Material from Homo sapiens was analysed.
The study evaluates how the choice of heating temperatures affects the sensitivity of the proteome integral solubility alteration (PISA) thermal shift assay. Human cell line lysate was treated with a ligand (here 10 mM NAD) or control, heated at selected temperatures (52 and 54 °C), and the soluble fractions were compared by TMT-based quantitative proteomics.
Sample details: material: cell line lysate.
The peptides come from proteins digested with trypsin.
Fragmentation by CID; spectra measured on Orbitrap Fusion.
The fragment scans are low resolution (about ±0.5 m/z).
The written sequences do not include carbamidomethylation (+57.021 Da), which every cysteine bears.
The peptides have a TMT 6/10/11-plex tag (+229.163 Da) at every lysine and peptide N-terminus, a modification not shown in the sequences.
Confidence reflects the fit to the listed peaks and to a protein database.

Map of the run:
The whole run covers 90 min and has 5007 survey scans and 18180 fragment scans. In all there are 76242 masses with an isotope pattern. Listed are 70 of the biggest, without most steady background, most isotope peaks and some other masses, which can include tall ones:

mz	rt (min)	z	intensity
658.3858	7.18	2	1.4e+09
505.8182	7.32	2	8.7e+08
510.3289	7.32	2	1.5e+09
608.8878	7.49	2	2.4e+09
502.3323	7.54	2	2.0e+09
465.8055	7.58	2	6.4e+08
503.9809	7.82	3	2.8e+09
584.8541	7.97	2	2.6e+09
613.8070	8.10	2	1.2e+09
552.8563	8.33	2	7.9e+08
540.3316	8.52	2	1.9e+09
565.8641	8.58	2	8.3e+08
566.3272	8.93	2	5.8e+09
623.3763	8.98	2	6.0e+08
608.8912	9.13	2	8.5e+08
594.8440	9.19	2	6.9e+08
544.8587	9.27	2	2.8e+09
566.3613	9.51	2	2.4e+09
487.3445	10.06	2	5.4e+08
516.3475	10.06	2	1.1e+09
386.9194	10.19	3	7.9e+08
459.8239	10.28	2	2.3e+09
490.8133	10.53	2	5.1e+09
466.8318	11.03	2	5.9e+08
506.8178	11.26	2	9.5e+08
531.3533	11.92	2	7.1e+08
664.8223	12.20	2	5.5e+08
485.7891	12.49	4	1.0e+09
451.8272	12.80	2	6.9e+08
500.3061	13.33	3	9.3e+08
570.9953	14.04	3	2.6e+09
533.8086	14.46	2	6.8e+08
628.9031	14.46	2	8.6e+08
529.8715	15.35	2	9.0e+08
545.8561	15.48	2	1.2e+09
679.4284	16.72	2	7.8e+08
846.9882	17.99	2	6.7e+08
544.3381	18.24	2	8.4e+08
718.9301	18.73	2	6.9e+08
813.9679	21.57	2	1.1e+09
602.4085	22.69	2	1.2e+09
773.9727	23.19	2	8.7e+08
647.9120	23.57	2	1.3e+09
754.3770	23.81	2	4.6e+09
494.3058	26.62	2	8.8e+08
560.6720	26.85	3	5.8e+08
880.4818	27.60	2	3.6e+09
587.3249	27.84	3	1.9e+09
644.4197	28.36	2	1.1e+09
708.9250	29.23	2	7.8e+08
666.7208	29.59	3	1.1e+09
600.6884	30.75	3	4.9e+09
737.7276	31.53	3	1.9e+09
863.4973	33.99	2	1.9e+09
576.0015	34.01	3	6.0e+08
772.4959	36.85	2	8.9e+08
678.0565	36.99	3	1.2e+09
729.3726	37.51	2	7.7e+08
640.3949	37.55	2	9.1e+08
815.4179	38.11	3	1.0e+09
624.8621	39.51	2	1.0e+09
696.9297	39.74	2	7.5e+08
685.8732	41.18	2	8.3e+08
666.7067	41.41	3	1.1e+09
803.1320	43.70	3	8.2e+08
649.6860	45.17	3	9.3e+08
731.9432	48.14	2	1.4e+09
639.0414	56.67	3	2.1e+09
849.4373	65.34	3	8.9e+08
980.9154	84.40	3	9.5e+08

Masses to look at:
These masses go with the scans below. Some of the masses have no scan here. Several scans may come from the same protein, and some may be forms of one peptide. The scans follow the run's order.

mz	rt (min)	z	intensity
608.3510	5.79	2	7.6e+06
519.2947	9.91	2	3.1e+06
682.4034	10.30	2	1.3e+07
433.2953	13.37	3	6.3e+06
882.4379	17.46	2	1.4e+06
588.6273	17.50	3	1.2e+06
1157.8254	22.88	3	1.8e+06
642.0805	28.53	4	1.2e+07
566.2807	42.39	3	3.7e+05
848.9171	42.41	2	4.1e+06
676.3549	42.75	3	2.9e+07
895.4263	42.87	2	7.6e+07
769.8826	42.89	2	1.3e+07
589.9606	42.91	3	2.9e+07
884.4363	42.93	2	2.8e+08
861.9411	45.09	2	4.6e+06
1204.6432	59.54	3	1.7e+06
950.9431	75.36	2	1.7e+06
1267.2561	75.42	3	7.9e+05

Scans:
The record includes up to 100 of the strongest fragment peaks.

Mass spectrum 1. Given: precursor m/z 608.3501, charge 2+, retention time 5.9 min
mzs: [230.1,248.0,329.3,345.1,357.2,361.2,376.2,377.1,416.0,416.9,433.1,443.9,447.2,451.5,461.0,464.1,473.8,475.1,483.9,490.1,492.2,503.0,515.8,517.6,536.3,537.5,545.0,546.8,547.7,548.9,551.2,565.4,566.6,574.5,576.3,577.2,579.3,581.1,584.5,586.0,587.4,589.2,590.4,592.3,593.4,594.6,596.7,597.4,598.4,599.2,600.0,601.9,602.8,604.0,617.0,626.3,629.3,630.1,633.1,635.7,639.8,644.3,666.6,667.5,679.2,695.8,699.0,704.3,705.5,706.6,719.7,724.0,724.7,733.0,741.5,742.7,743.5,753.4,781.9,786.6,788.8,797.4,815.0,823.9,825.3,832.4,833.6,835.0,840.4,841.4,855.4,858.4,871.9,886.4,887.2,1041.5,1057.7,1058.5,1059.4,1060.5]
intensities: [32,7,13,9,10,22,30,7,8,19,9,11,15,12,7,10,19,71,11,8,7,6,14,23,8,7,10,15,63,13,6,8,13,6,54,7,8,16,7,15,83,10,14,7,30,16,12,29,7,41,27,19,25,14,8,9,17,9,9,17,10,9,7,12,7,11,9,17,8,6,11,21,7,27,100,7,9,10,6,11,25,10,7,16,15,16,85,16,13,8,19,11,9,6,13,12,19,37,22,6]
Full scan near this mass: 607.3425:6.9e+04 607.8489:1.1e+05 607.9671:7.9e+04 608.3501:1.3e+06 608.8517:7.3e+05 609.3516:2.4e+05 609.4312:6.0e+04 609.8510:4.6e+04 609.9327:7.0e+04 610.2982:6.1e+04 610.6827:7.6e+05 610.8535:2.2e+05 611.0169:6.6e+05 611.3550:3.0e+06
Labelled peaks:
- 361.2: b1
- 376.2: y1
- 377.1: y1 iso1
- 433.1: y2
- 447.2: a2
- 475.1: b2
- 490.1: y3
- 587.4: y4
- 599.2: p-H2O^2
- 629.3: b4
- 630.1: b4 iso1
- 644.3: y5
- 741.5: y6
- 742.7: y6 iso1
- 840.4: b7
- 841.4: b7 iso1
- 855.4: y7
Call: MNPGPGGK
Confidence: firm, 99%
Other possibilities: nothing close

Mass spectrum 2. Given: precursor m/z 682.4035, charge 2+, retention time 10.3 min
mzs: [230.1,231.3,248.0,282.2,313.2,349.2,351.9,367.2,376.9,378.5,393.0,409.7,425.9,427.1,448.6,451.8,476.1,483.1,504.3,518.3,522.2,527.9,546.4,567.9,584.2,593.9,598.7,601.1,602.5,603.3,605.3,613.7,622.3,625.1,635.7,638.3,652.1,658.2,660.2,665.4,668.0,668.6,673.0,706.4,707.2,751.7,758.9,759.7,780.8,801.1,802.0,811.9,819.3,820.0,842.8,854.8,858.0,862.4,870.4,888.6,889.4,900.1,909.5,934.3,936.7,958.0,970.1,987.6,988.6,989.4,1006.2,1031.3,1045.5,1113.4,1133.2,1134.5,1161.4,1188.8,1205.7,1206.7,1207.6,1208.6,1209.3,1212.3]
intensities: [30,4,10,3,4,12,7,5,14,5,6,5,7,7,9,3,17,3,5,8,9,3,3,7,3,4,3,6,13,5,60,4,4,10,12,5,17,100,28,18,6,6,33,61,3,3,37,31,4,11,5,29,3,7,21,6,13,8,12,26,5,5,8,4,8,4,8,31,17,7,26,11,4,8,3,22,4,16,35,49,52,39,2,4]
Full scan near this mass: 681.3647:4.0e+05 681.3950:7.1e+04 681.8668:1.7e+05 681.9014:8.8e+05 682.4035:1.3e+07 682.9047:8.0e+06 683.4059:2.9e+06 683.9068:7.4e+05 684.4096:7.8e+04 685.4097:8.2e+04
Labelled peaks:
- 349.2: a1
- 476.1: b2
- 504.3: y2
- 605.3: b3
- 658.2: y4
- 673.0: p-H2O^2
- 706.4: b4
- 707.2: b4 iso1
- 759.7: y5
- 870.4: y6-H2O
- 888.6: y6
- 889.4: y6 iso1
- 987.6: y7
Call: FVETPGQK
Confidence: firm, 99%
Other possibilities: nothing close

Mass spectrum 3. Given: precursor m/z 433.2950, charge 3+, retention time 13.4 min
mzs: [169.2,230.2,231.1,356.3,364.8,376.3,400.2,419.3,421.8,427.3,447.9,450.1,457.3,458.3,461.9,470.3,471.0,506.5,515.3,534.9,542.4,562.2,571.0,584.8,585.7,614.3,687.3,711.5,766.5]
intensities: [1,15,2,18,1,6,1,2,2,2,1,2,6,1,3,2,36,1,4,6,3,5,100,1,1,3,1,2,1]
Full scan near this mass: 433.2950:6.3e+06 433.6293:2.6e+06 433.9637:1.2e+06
Labelled peaks:
- 356.3: y4-NH3^2
- 376.3: y1
- 457.3: b3
- 458.3: b3 iso1
- 461.9: b7^2
- 515.3: y2-NH3
- 614.3: y3-NH3
- 711.5: y4-NH3
Call: GLGLPVRK
Confidence: good, 95%
Other possibilities: nothing close

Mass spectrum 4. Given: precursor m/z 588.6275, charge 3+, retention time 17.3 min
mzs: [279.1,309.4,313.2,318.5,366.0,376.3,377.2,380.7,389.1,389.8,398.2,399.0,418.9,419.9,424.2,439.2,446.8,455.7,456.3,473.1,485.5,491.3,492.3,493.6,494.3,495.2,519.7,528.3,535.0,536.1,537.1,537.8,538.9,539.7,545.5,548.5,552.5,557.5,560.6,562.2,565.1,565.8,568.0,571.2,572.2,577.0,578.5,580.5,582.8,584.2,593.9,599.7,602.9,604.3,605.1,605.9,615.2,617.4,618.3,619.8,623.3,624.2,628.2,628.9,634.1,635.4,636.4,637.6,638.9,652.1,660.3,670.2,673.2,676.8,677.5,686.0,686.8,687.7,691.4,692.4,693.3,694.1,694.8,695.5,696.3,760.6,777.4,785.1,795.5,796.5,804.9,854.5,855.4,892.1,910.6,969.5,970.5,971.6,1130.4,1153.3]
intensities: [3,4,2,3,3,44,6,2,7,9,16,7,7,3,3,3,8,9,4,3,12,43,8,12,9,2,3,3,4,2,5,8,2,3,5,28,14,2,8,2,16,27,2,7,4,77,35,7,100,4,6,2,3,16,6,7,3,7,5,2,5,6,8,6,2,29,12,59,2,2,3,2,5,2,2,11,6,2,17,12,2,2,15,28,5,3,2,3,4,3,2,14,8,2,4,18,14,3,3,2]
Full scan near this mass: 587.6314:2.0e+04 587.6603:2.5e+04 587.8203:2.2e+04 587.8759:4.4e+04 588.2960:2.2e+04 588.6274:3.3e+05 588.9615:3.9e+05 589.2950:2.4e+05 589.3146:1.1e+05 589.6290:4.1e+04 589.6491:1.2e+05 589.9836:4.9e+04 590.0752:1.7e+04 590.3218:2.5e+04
Labelled peaks:
- 376.3: y1
- 377.2: y1 iso1
- 398.2: y5^2
- 446.8: y6-H2O^2
- 455.7: y6^2
- 485.5: b6^2
- 491.3: y2 or b2
- 578.5: y3
- 582.8: p-H2O^3
- 604.3: b3
- 605.1: b3 iso1
- 635.4: y4
- 636.4: y4 iso1
- 637.6: y9^2 or b9^2
- 686.0: b10-H2O^2
- 691.4: b4
- 694.8: b10^2
- 795.5: y5
- 854.5: b5
- 855.4: b5 iso1
- 910.6: y6
- 969.5: b6
- 970.5: b6 iso1
Call: NFLSYDCGSDK
Confidence: firm, 99%
Other possibilities: nothing close

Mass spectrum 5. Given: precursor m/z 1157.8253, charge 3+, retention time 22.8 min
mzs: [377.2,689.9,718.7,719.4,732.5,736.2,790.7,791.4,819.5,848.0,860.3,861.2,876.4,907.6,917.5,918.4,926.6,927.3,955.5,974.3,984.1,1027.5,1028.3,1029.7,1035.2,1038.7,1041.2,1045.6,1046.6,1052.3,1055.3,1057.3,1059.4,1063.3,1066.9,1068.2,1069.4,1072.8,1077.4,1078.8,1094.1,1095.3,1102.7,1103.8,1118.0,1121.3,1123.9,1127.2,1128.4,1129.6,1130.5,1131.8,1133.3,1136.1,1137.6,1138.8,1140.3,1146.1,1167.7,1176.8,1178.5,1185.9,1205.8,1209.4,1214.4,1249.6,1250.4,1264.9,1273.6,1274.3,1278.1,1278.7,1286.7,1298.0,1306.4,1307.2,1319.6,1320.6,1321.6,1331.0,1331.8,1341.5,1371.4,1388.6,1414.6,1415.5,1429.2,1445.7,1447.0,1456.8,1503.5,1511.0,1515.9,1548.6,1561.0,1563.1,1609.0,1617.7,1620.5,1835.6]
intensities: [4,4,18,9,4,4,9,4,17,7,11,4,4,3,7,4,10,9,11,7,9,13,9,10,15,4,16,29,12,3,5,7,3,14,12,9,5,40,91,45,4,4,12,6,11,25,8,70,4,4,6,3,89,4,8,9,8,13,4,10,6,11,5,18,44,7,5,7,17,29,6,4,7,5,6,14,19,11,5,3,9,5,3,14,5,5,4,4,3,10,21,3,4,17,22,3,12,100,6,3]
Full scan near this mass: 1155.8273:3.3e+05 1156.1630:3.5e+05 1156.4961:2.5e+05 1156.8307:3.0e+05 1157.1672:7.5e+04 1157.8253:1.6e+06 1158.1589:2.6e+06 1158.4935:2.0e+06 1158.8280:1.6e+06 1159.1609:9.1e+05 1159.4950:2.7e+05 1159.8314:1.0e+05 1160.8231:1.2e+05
Labelled peaks:
- 377.2: b1
- 732.5: b5
- 860.3: b6
- 861.2: b6 iso1
- 917.5: b7
- 918.4: b7 iso1
- 974.3: b8
- 1027.5: b9-H2O
- 1045.6: b9
- 1046.6: b9 iso1
- 1059.4: y9-H2O
- 1077.4: y9
- 1102.7: b10
- 1103.8: b10 iso1
- 1178.5: y10
- 1273.6: b26^2
- 1286.7: b12
- 1331.0: b27^2
- 1341.5: y11
- 1388.6: b28^2
- 1414.6: b13
- 1415.5: b13 iso1
- 1445.7: b29^2
- 1503.5: b30^2
- 1561.0: b31^2
Call: FPSGNQGGAGPSQGSGGGTGGSVYTEDNDDDLYG plus a sodium ion in place of a proton (+21.982 Da), site not determined
Confidence: tentative, 40%
Other possibilities: none of these - tentative, 60%

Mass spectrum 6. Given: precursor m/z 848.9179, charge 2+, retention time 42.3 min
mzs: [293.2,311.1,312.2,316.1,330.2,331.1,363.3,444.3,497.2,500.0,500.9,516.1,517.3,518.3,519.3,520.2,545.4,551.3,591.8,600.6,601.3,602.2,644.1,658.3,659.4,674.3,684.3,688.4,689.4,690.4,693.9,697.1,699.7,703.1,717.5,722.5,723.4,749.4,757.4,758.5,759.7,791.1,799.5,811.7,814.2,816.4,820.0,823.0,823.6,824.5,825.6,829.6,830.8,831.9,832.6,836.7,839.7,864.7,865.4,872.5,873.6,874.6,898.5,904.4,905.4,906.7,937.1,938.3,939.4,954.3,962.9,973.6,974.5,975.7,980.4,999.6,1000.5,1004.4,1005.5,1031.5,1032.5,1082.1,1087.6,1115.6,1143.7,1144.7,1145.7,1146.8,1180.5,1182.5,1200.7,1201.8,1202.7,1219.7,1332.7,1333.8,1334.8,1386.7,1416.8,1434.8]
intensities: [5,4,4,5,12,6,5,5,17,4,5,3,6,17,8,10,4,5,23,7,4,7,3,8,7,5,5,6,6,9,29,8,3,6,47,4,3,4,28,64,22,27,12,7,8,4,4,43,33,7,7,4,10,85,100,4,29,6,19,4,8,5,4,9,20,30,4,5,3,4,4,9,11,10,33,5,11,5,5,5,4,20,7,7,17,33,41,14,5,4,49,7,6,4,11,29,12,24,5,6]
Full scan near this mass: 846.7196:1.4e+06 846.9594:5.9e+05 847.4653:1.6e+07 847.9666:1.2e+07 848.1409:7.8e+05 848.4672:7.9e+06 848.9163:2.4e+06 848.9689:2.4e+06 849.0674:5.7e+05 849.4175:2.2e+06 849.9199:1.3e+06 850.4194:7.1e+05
Labelled peaks:
- 293.2: y2-H2O
- 311.1: y2
- 497.2: y3
- 517.3: b3
- 717.5: b5
- 865.4: y7
- 980.4: y8
- 1000.5: b8
- 1087.6: b9
- 1180.5: y10
- 1200.7: b10
- 1201.8: b10 iso1
- 1386.7: b11
Call: SAETVDPASLWEY
Confidence: firm, 99%
Other possibilities: nothing close

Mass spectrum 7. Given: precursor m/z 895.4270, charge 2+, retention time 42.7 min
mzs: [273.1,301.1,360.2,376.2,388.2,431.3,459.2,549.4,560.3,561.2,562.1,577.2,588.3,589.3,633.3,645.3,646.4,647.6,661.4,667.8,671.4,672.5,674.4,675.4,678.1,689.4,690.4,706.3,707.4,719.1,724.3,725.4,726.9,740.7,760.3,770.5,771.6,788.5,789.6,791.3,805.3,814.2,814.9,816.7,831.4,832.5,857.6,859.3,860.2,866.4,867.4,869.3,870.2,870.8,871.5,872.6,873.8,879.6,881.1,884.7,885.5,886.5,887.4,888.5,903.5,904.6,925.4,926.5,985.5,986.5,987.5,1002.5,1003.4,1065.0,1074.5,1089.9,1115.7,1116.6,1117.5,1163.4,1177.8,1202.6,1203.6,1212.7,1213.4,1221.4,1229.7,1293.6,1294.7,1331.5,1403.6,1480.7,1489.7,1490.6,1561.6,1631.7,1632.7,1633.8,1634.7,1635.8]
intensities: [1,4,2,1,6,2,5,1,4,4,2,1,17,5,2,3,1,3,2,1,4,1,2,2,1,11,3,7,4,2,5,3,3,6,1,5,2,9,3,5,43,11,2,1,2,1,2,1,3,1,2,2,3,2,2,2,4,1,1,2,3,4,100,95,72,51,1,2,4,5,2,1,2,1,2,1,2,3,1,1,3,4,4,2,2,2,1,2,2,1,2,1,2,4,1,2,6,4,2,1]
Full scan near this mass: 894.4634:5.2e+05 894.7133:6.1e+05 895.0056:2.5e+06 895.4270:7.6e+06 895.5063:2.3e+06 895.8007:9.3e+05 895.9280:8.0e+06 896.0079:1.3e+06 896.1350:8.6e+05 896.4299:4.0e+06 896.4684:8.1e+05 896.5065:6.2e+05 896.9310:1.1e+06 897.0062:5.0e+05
Labelled peaks:
- 301.1: b1
- 388.2: b2
- 459.2: b3
- 560.3: a4
- 588.3: b4
- 589.3: b4 iso1
- 671.4: b5-H2O
- 672.5: b5-H2O iso1
- 689.4: b5
- 690.4: b5 iso1
- 770.5: b6-H2O
- 771.6: b6-H2O iso1
- 788.5: b6
- 789.6: b6 iso1
- 869.3: y7-H2O
- 885.5: b7-H2O
- 887.4: y7
- 903.5: b7
- 904.6: b7 iso1
- 1202.6: y10
- 1489.7: y13
Call: ASAETVDPASLWEY + a sodium ion in place of a proton (+21.982 Da) (site open)
Confidence: good, 90%
Other possibilities: nothing close

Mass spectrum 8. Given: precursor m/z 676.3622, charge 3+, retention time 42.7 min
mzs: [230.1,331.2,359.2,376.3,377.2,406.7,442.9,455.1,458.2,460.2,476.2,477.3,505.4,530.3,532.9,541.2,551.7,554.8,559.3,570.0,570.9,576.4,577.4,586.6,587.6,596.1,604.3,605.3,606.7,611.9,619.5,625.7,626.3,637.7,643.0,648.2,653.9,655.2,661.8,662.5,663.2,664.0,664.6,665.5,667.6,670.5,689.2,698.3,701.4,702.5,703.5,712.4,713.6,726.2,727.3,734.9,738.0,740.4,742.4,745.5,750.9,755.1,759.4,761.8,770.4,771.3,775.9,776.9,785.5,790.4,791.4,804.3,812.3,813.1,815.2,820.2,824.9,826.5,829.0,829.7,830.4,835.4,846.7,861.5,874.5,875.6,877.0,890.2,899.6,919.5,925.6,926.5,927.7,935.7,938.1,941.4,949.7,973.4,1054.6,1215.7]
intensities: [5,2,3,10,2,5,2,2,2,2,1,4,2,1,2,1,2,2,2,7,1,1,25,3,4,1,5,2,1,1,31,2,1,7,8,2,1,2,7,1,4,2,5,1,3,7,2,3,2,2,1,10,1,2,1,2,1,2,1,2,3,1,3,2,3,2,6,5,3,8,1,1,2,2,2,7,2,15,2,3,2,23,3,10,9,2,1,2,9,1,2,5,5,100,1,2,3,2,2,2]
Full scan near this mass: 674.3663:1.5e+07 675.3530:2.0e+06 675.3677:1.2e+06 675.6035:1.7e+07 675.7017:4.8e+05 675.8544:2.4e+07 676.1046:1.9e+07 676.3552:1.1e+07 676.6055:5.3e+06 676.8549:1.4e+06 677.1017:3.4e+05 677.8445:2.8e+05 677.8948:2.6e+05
Labelled peaks: -
Call: no confident match

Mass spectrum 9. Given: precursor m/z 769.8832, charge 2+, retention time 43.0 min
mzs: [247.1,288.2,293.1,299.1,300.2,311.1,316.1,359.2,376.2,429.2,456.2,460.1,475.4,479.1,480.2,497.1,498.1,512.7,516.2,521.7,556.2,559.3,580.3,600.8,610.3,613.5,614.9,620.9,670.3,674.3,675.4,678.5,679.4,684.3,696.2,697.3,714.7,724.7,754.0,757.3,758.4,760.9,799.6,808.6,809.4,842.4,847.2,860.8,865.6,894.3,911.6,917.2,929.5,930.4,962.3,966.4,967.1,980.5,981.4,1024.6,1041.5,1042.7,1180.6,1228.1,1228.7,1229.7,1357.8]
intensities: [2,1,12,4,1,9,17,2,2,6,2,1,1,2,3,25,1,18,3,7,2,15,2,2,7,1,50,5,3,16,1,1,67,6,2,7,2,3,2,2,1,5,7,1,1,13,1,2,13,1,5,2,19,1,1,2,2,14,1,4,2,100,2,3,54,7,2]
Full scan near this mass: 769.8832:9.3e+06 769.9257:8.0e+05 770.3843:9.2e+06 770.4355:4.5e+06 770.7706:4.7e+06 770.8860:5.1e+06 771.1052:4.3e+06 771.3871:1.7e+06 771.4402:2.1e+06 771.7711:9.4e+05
Relative to scan 6, this peptide measures about 158.07 Da lighter. Recurring here: that scan's y2, y3, y7, y8 and y10. Moved by the same mass: that scan's b5 to 559.3 (b3 here), b8 to 842.4 (b6 here), b9 to 929.5 (b7 here), b10 to 1042.7 (b8 here), b11 to 1228.7 (b9 here).
Labelled peaks:
- 293.1: y2-H2O
- 311.1: y2
- 480.2: y3-NH3
- 497.1: y3
- 498.1: y3 iso1
- 559.3: b3
- 610.3: y4
- 674.3: b4
- 675.4: b4 iso1
- 697.3: y5
- 760.9: p-H2O^2
- 842.4: b6
- 865.6: y7
- 911.6: b7-H2O
- 929.5: b7
- 930.4: b7 iso1
- 980.5: y8
- 981.4: y8 iso1
- 1024.6: b8-H2O
- 1042.7: b8
- 1180.6: y10
- 1228.7: b9
- 1229.7: b9 iso1
Call: ETVDPASLWEY
Confidence: firm, 99%
Other possibilities: nothing close

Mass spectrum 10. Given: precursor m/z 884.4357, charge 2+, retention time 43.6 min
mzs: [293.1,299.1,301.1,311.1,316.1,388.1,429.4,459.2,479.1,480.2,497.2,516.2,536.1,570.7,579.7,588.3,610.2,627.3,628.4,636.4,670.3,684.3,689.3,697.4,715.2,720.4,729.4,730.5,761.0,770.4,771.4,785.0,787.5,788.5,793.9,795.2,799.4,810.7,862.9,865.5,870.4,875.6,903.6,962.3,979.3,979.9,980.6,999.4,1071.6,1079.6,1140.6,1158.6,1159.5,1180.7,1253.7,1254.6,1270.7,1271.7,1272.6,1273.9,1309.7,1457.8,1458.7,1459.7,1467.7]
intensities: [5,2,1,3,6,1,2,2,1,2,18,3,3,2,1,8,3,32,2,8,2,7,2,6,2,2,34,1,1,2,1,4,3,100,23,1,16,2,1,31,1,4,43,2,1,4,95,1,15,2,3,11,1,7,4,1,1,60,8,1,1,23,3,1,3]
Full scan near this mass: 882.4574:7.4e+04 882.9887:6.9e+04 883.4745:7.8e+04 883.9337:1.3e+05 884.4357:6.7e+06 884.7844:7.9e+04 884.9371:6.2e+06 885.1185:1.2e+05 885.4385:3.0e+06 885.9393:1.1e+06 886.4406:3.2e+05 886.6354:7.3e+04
Against scan 7, this peptide measures about 21.98 Da lighter. The peaks in common include scan 7's b4, b5, b6 and b7. Shifted by that mass: that scan's y7 to 865.5, y10 to 1180.7, y13 to 1467.7.
Labelled peaks:
- 293.1: y2-H2O
- 311.1: y2
- 497.2: y3
- 588.3: b4
- 610.2: y4
- 689.3: b5
- 697.4: y5
- 788.5: b6
- 865.5: y7
- 903.6: b7
- 980.6: y8
- 1071.6: b9
- 1140.6: b10-H2O
- 1158.6: b10
- 1159.5: b10 iso1
- 1180.7: y10
- 1253.7: b11-H2O
- 1254.6: b11-H2O iso1
- 1271.7: b11
- 1272.6: b11 iso1
- 1457.8: b12
- 1458.7: b12 iso1
- 1467.7: y13
Call: ASAETVDPASLWEY
Confidence: firm, 99%
Other possibilities: nothing close

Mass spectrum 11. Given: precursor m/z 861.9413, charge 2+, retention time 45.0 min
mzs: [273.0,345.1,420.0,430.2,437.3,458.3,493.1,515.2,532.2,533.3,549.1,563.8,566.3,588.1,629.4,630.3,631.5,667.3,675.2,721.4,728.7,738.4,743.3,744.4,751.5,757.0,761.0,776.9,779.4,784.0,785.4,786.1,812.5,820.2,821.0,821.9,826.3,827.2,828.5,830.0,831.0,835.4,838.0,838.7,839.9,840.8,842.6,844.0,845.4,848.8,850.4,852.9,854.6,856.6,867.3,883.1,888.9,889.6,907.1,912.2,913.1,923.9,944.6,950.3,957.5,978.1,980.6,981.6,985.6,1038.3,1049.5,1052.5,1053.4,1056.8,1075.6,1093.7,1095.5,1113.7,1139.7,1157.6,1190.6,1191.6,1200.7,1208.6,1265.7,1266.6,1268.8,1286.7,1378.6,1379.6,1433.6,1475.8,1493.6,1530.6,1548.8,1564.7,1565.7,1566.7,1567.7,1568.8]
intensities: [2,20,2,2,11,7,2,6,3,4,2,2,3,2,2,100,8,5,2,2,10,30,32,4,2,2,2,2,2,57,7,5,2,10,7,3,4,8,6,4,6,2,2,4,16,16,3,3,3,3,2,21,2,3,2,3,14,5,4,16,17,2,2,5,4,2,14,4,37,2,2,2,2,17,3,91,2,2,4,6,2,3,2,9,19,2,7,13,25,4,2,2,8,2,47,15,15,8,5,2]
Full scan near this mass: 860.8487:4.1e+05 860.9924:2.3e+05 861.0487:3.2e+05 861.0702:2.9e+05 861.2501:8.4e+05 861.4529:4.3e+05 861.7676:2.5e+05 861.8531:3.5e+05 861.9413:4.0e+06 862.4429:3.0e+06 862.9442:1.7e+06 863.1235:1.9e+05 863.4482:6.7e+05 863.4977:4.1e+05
Labelled peaks:
- 345.1: b1
- 437.3: y3
- 458.3: b2
- 515.2: b3
- 566.3: y4
- 630.3: b4
- 667.3: y5
- 721.4: y6-NH3
- 738.4: y6
- 743.3: b5
- 744.4: b5 iso1
- 850.4: y7-NH3
- 852.9: p-H2O^2
- 856.6: b6
- 980.6: y8
- 981.6: y8 iso1
- 985.6: b7
- 1056.8: b8
- 1075.6: y9-H2O
- 1093.7: y9
- 1139.7: b9-H2O
- 1157.6: b9
- 1191.6: y10-NH3
- 1208.6: y10
- 1265.7: y11
- 1266.6: y11 iso1
- 1268.8: b10-H2O
- 1286.7: b10
- 1378.6: y12
- 1379.6: y12 iso1
- 1433.6: b11
- 1548.8: b12
Call: DLGDLIEATEFDR
Confidence: firm, 99%
Other possibilities: nothing close

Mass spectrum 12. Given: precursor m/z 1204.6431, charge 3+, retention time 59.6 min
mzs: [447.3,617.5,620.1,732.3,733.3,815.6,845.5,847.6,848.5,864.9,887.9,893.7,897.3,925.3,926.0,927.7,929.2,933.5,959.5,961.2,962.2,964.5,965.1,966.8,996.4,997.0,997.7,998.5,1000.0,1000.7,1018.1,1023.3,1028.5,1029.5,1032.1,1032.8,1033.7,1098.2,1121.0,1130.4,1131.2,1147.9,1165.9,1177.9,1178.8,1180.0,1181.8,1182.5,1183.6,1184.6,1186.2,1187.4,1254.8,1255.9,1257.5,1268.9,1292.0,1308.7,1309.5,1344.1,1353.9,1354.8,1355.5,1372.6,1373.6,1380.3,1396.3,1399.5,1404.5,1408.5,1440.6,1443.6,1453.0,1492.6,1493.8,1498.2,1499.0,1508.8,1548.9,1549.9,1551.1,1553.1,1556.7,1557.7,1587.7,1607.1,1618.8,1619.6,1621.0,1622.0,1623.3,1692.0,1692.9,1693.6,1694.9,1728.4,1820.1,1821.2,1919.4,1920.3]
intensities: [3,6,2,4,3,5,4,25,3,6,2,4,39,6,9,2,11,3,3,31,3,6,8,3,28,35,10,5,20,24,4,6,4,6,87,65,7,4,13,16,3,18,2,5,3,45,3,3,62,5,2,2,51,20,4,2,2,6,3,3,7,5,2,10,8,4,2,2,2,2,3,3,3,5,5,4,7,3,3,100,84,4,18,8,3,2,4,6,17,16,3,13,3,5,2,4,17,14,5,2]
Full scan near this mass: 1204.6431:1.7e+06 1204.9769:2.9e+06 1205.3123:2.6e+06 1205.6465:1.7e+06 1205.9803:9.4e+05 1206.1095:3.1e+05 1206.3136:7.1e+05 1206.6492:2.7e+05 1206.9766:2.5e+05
Labelled peaks:
- 617.5: y3
- 845.5: y5
- 847.6: b13^2
- 897.3: b14^2
- 961.2: b16^2
- 996.4: b17^2
- 1000.0: y27-H2O^3
- 1032.1: b18^2
- 1121.0: y20^2 or b20-H2O^2
- 1130.4: b20^2
- 1180.0: b21^2
- 1254.8: y9
- 1255.9: y9 iso1
- 1257.5: b9
- 1353.9: y10
- 1354.8: y10 iso1
- 1372.6: b10
- 1373.6: b10 iso1
- 1443.6: b11
- 1453.0: y11
- 1498.2: b27^2
- 1549.9: y12
- 1551.1: y12 iso1
- 1556.7: b12
- 1557.7: b12 iso1
- 1621.0: y13
- 1622.0: y13 iso1
- 1692.0: y14
- 1692.9: y14 iso1
- 1820.1: y16
- 1821.2: y16 iso1
Call: M[+15.9949]GYAEEAPYDAIHVGAAAPVVPQALIDQLK
Confidence: firm, 99%
Other possibilities: nothing close

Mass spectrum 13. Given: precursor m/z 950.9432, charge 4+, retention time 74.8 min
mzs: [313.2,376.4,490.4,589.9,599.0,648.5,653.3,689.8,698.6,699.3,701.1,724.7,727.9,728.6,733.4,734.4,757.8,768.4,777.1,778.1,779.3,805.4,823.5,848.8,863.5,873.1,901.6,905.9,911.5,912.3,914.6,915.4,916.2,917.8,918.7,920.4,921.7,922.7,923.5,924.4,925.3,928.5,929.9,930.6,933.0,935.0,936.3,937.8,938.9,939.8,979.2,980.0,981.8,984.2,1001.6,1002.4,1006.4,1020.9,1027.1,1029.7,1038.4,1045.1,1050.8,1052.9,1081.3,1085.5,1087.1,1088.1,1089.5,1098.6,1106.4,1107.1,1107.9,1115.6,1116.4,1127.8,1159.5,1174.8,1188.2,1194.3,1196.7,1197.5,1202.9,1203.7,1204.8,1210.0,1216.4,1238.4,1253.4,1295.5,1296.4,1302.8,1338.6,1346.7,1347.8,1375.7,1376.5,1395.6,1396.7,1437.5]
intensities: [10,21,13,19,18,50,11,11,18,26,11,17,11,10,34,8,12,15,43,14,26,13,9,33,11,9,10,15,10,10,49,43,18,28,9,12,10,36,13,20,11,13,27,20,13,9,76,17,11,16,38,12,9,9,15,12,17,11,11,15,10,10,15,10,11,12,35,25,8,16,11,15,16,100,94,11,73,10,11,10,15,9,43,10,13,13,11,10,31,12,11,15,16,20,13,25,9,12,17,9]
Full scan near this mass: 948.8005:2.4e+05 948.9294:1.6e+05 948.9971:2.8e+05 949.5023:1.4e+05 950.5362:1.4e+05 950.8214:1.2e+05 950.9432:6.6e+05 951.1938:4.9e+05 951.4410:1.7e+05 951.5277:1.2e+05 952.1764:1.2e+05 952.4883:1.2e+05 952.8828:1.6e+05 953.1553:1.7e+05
Labelled peaks:
- 376.4: y1
- 490.4: y2
- 648.5: b10^2
- 653.3: y3
- 768.4: y4
- 922.7: b16^2
- 928.5: y5
- 930.6: y12^2
- 979.2: y13^2
- 1029.7: y14^2
- 1038.4: b7
- 1087.1: y15^2
- 1115.6: y16^2
- 1159.5: y17^2
- 1196.7: b9
- 1197.5: b9 iso1
- 1202.9: y18^2
- 1253.4: y19^2
- 1302.8: y20^2
- 1396.7: b11
Call: YWTVGSDSAVTSSGDTPVDFFFEFCDYNK isolated at M+1
Confidence: firm, 99%
Other possibilities: nothing close

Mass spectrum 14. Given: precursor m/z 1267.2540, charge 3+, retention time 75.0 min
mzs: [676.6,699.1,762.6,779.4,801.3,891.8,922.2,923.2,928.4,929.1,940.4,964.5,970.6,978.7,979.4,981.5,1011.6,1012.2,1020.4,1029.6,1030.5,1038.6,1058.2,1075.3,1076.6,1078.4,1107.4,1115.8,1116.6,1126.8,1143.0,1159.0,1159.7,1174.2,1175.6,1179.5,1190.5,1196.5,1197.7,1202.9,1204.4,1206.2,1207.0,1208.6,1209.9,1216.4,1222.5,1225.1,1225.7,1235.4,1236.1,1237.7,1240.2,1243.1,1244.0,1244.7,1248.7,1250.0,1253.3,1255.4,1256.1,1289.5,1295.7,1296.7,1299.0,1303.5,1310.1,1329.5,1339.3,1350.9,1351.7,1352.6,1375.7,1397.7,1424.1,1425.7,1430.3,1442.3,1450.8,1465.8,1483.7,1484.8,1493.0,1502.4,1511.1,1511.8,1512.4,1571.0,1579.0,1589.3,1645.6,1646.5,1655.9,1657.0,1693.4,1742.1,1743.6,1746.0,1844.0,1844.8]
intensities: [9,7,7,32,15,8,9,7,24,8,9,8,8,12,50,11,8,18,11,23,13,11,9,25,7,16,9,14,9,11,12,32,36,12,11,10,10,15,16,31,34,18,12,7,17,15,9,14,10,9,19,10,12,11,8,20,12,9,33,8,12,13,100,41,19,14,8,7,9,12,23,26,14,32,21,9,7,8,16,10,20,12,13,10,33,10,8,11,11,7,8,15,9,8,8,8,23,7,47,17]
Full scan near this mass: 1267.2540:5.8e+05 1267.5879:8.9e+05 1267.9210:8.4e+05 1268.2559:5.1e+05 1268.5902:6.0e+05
Labelled peaks:
- 699.1: b11^2
- 779.4: b4
- 928.4: y5
- 979.4: y13^2
- 1029.6: y14^2
- 1038.6: b7
- 1075.3: y6
- 1115.8: y16^2
- 1159.0: y17^2
- 1196.5: b9
- 1202.9: y18^2
- 1204.4: y7
- 1225.1: b21^2
- 1253.3: y19^2
- 1295.7: b10
- 1296.7: b10 iso1
- 1351.7: y8
- 1430.3: y23-H2O^2
- 1483.7: b12
- 1484.8: b12 iso1
- 1511.1: y25^2
- 1645.6: y10
- 1655.9: b27^2
- 1844.0: b16
- 1844.8: b16 iso1
Call: YWTVGSDSAVTSSGDTPVDFFFEFCDYNK
Confidence: firm, 99%
Other possibilities: nothing close

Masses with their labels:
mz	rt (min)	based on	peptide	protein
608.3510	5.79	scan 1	MNPGPGGK	SLC19A1
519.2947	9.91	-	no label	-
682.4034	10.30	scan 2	FVETPGQK	SSB
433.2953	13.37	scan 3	GLGLPVRK	SLC19A1
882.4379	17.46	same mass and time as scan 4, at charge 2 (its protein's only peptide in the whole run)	NFLSYDCGSDK	ULBP3 (rests on one peptide)
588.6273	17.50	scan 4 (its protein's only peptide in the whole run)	NFLSYDCGSDK	ULBP3 (rests on one peptide)
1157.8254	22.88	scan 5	FPSGNQGGAGPSQGSGGGTGGSVYTEDNDDDLYG with a sodium ion in place of a proton (+21.982 Da) (unlocalised) (only a guess)	VCP, if the peptide is right
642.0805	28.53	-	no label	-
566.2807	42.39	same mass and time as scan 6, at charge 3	SAETVDPASLWEY	FSCN1
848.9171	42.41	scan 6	SAETVDPASLWEY	FSCN1
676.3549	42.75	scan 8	no label	-
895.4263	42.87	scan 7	ASAETVDPASLWEY with a sodium ion in place of a proton (+21.982 Da); the site is not settled	FSCN1
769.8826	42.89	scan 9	ETVDPASLWEY	FSCN1
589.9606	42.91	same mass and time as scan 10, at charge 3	ASAETVDPASLWEY	FSCN1
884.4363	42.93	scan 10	ASAETVDPASLWEY	FSCN1
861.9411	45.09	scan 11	DLGDLIEATEFDR	TTI2
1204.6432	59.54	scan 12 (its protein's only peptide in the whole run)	M[+15.9949]GYAEEAPYDAIHVGAAAPVVPQALIDQLK	PCMT1 (rests on one peptide)
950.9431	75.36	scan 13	YWTVGSDSAVTSSGDTPVDFFFEFCDYNK isolated at M+1	FSCN1
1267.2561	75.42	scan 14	YWTVGSDSAVTSSGDTPVDFFFEFCDYNK	FSCN1

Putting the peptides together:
- Scans 1 and 3: 2 peptides of Reduced folate transporter (SLC19A1, P41440). These scans cover residues 230-237 and 423-430 of its 591 residues.
- Scans 6, 7, 9, 10, 13 and 14: 4 peptides of Fascin (FSCN1, Q16658). These scans cover residues 432-460 and 480-493 of its 493 residues.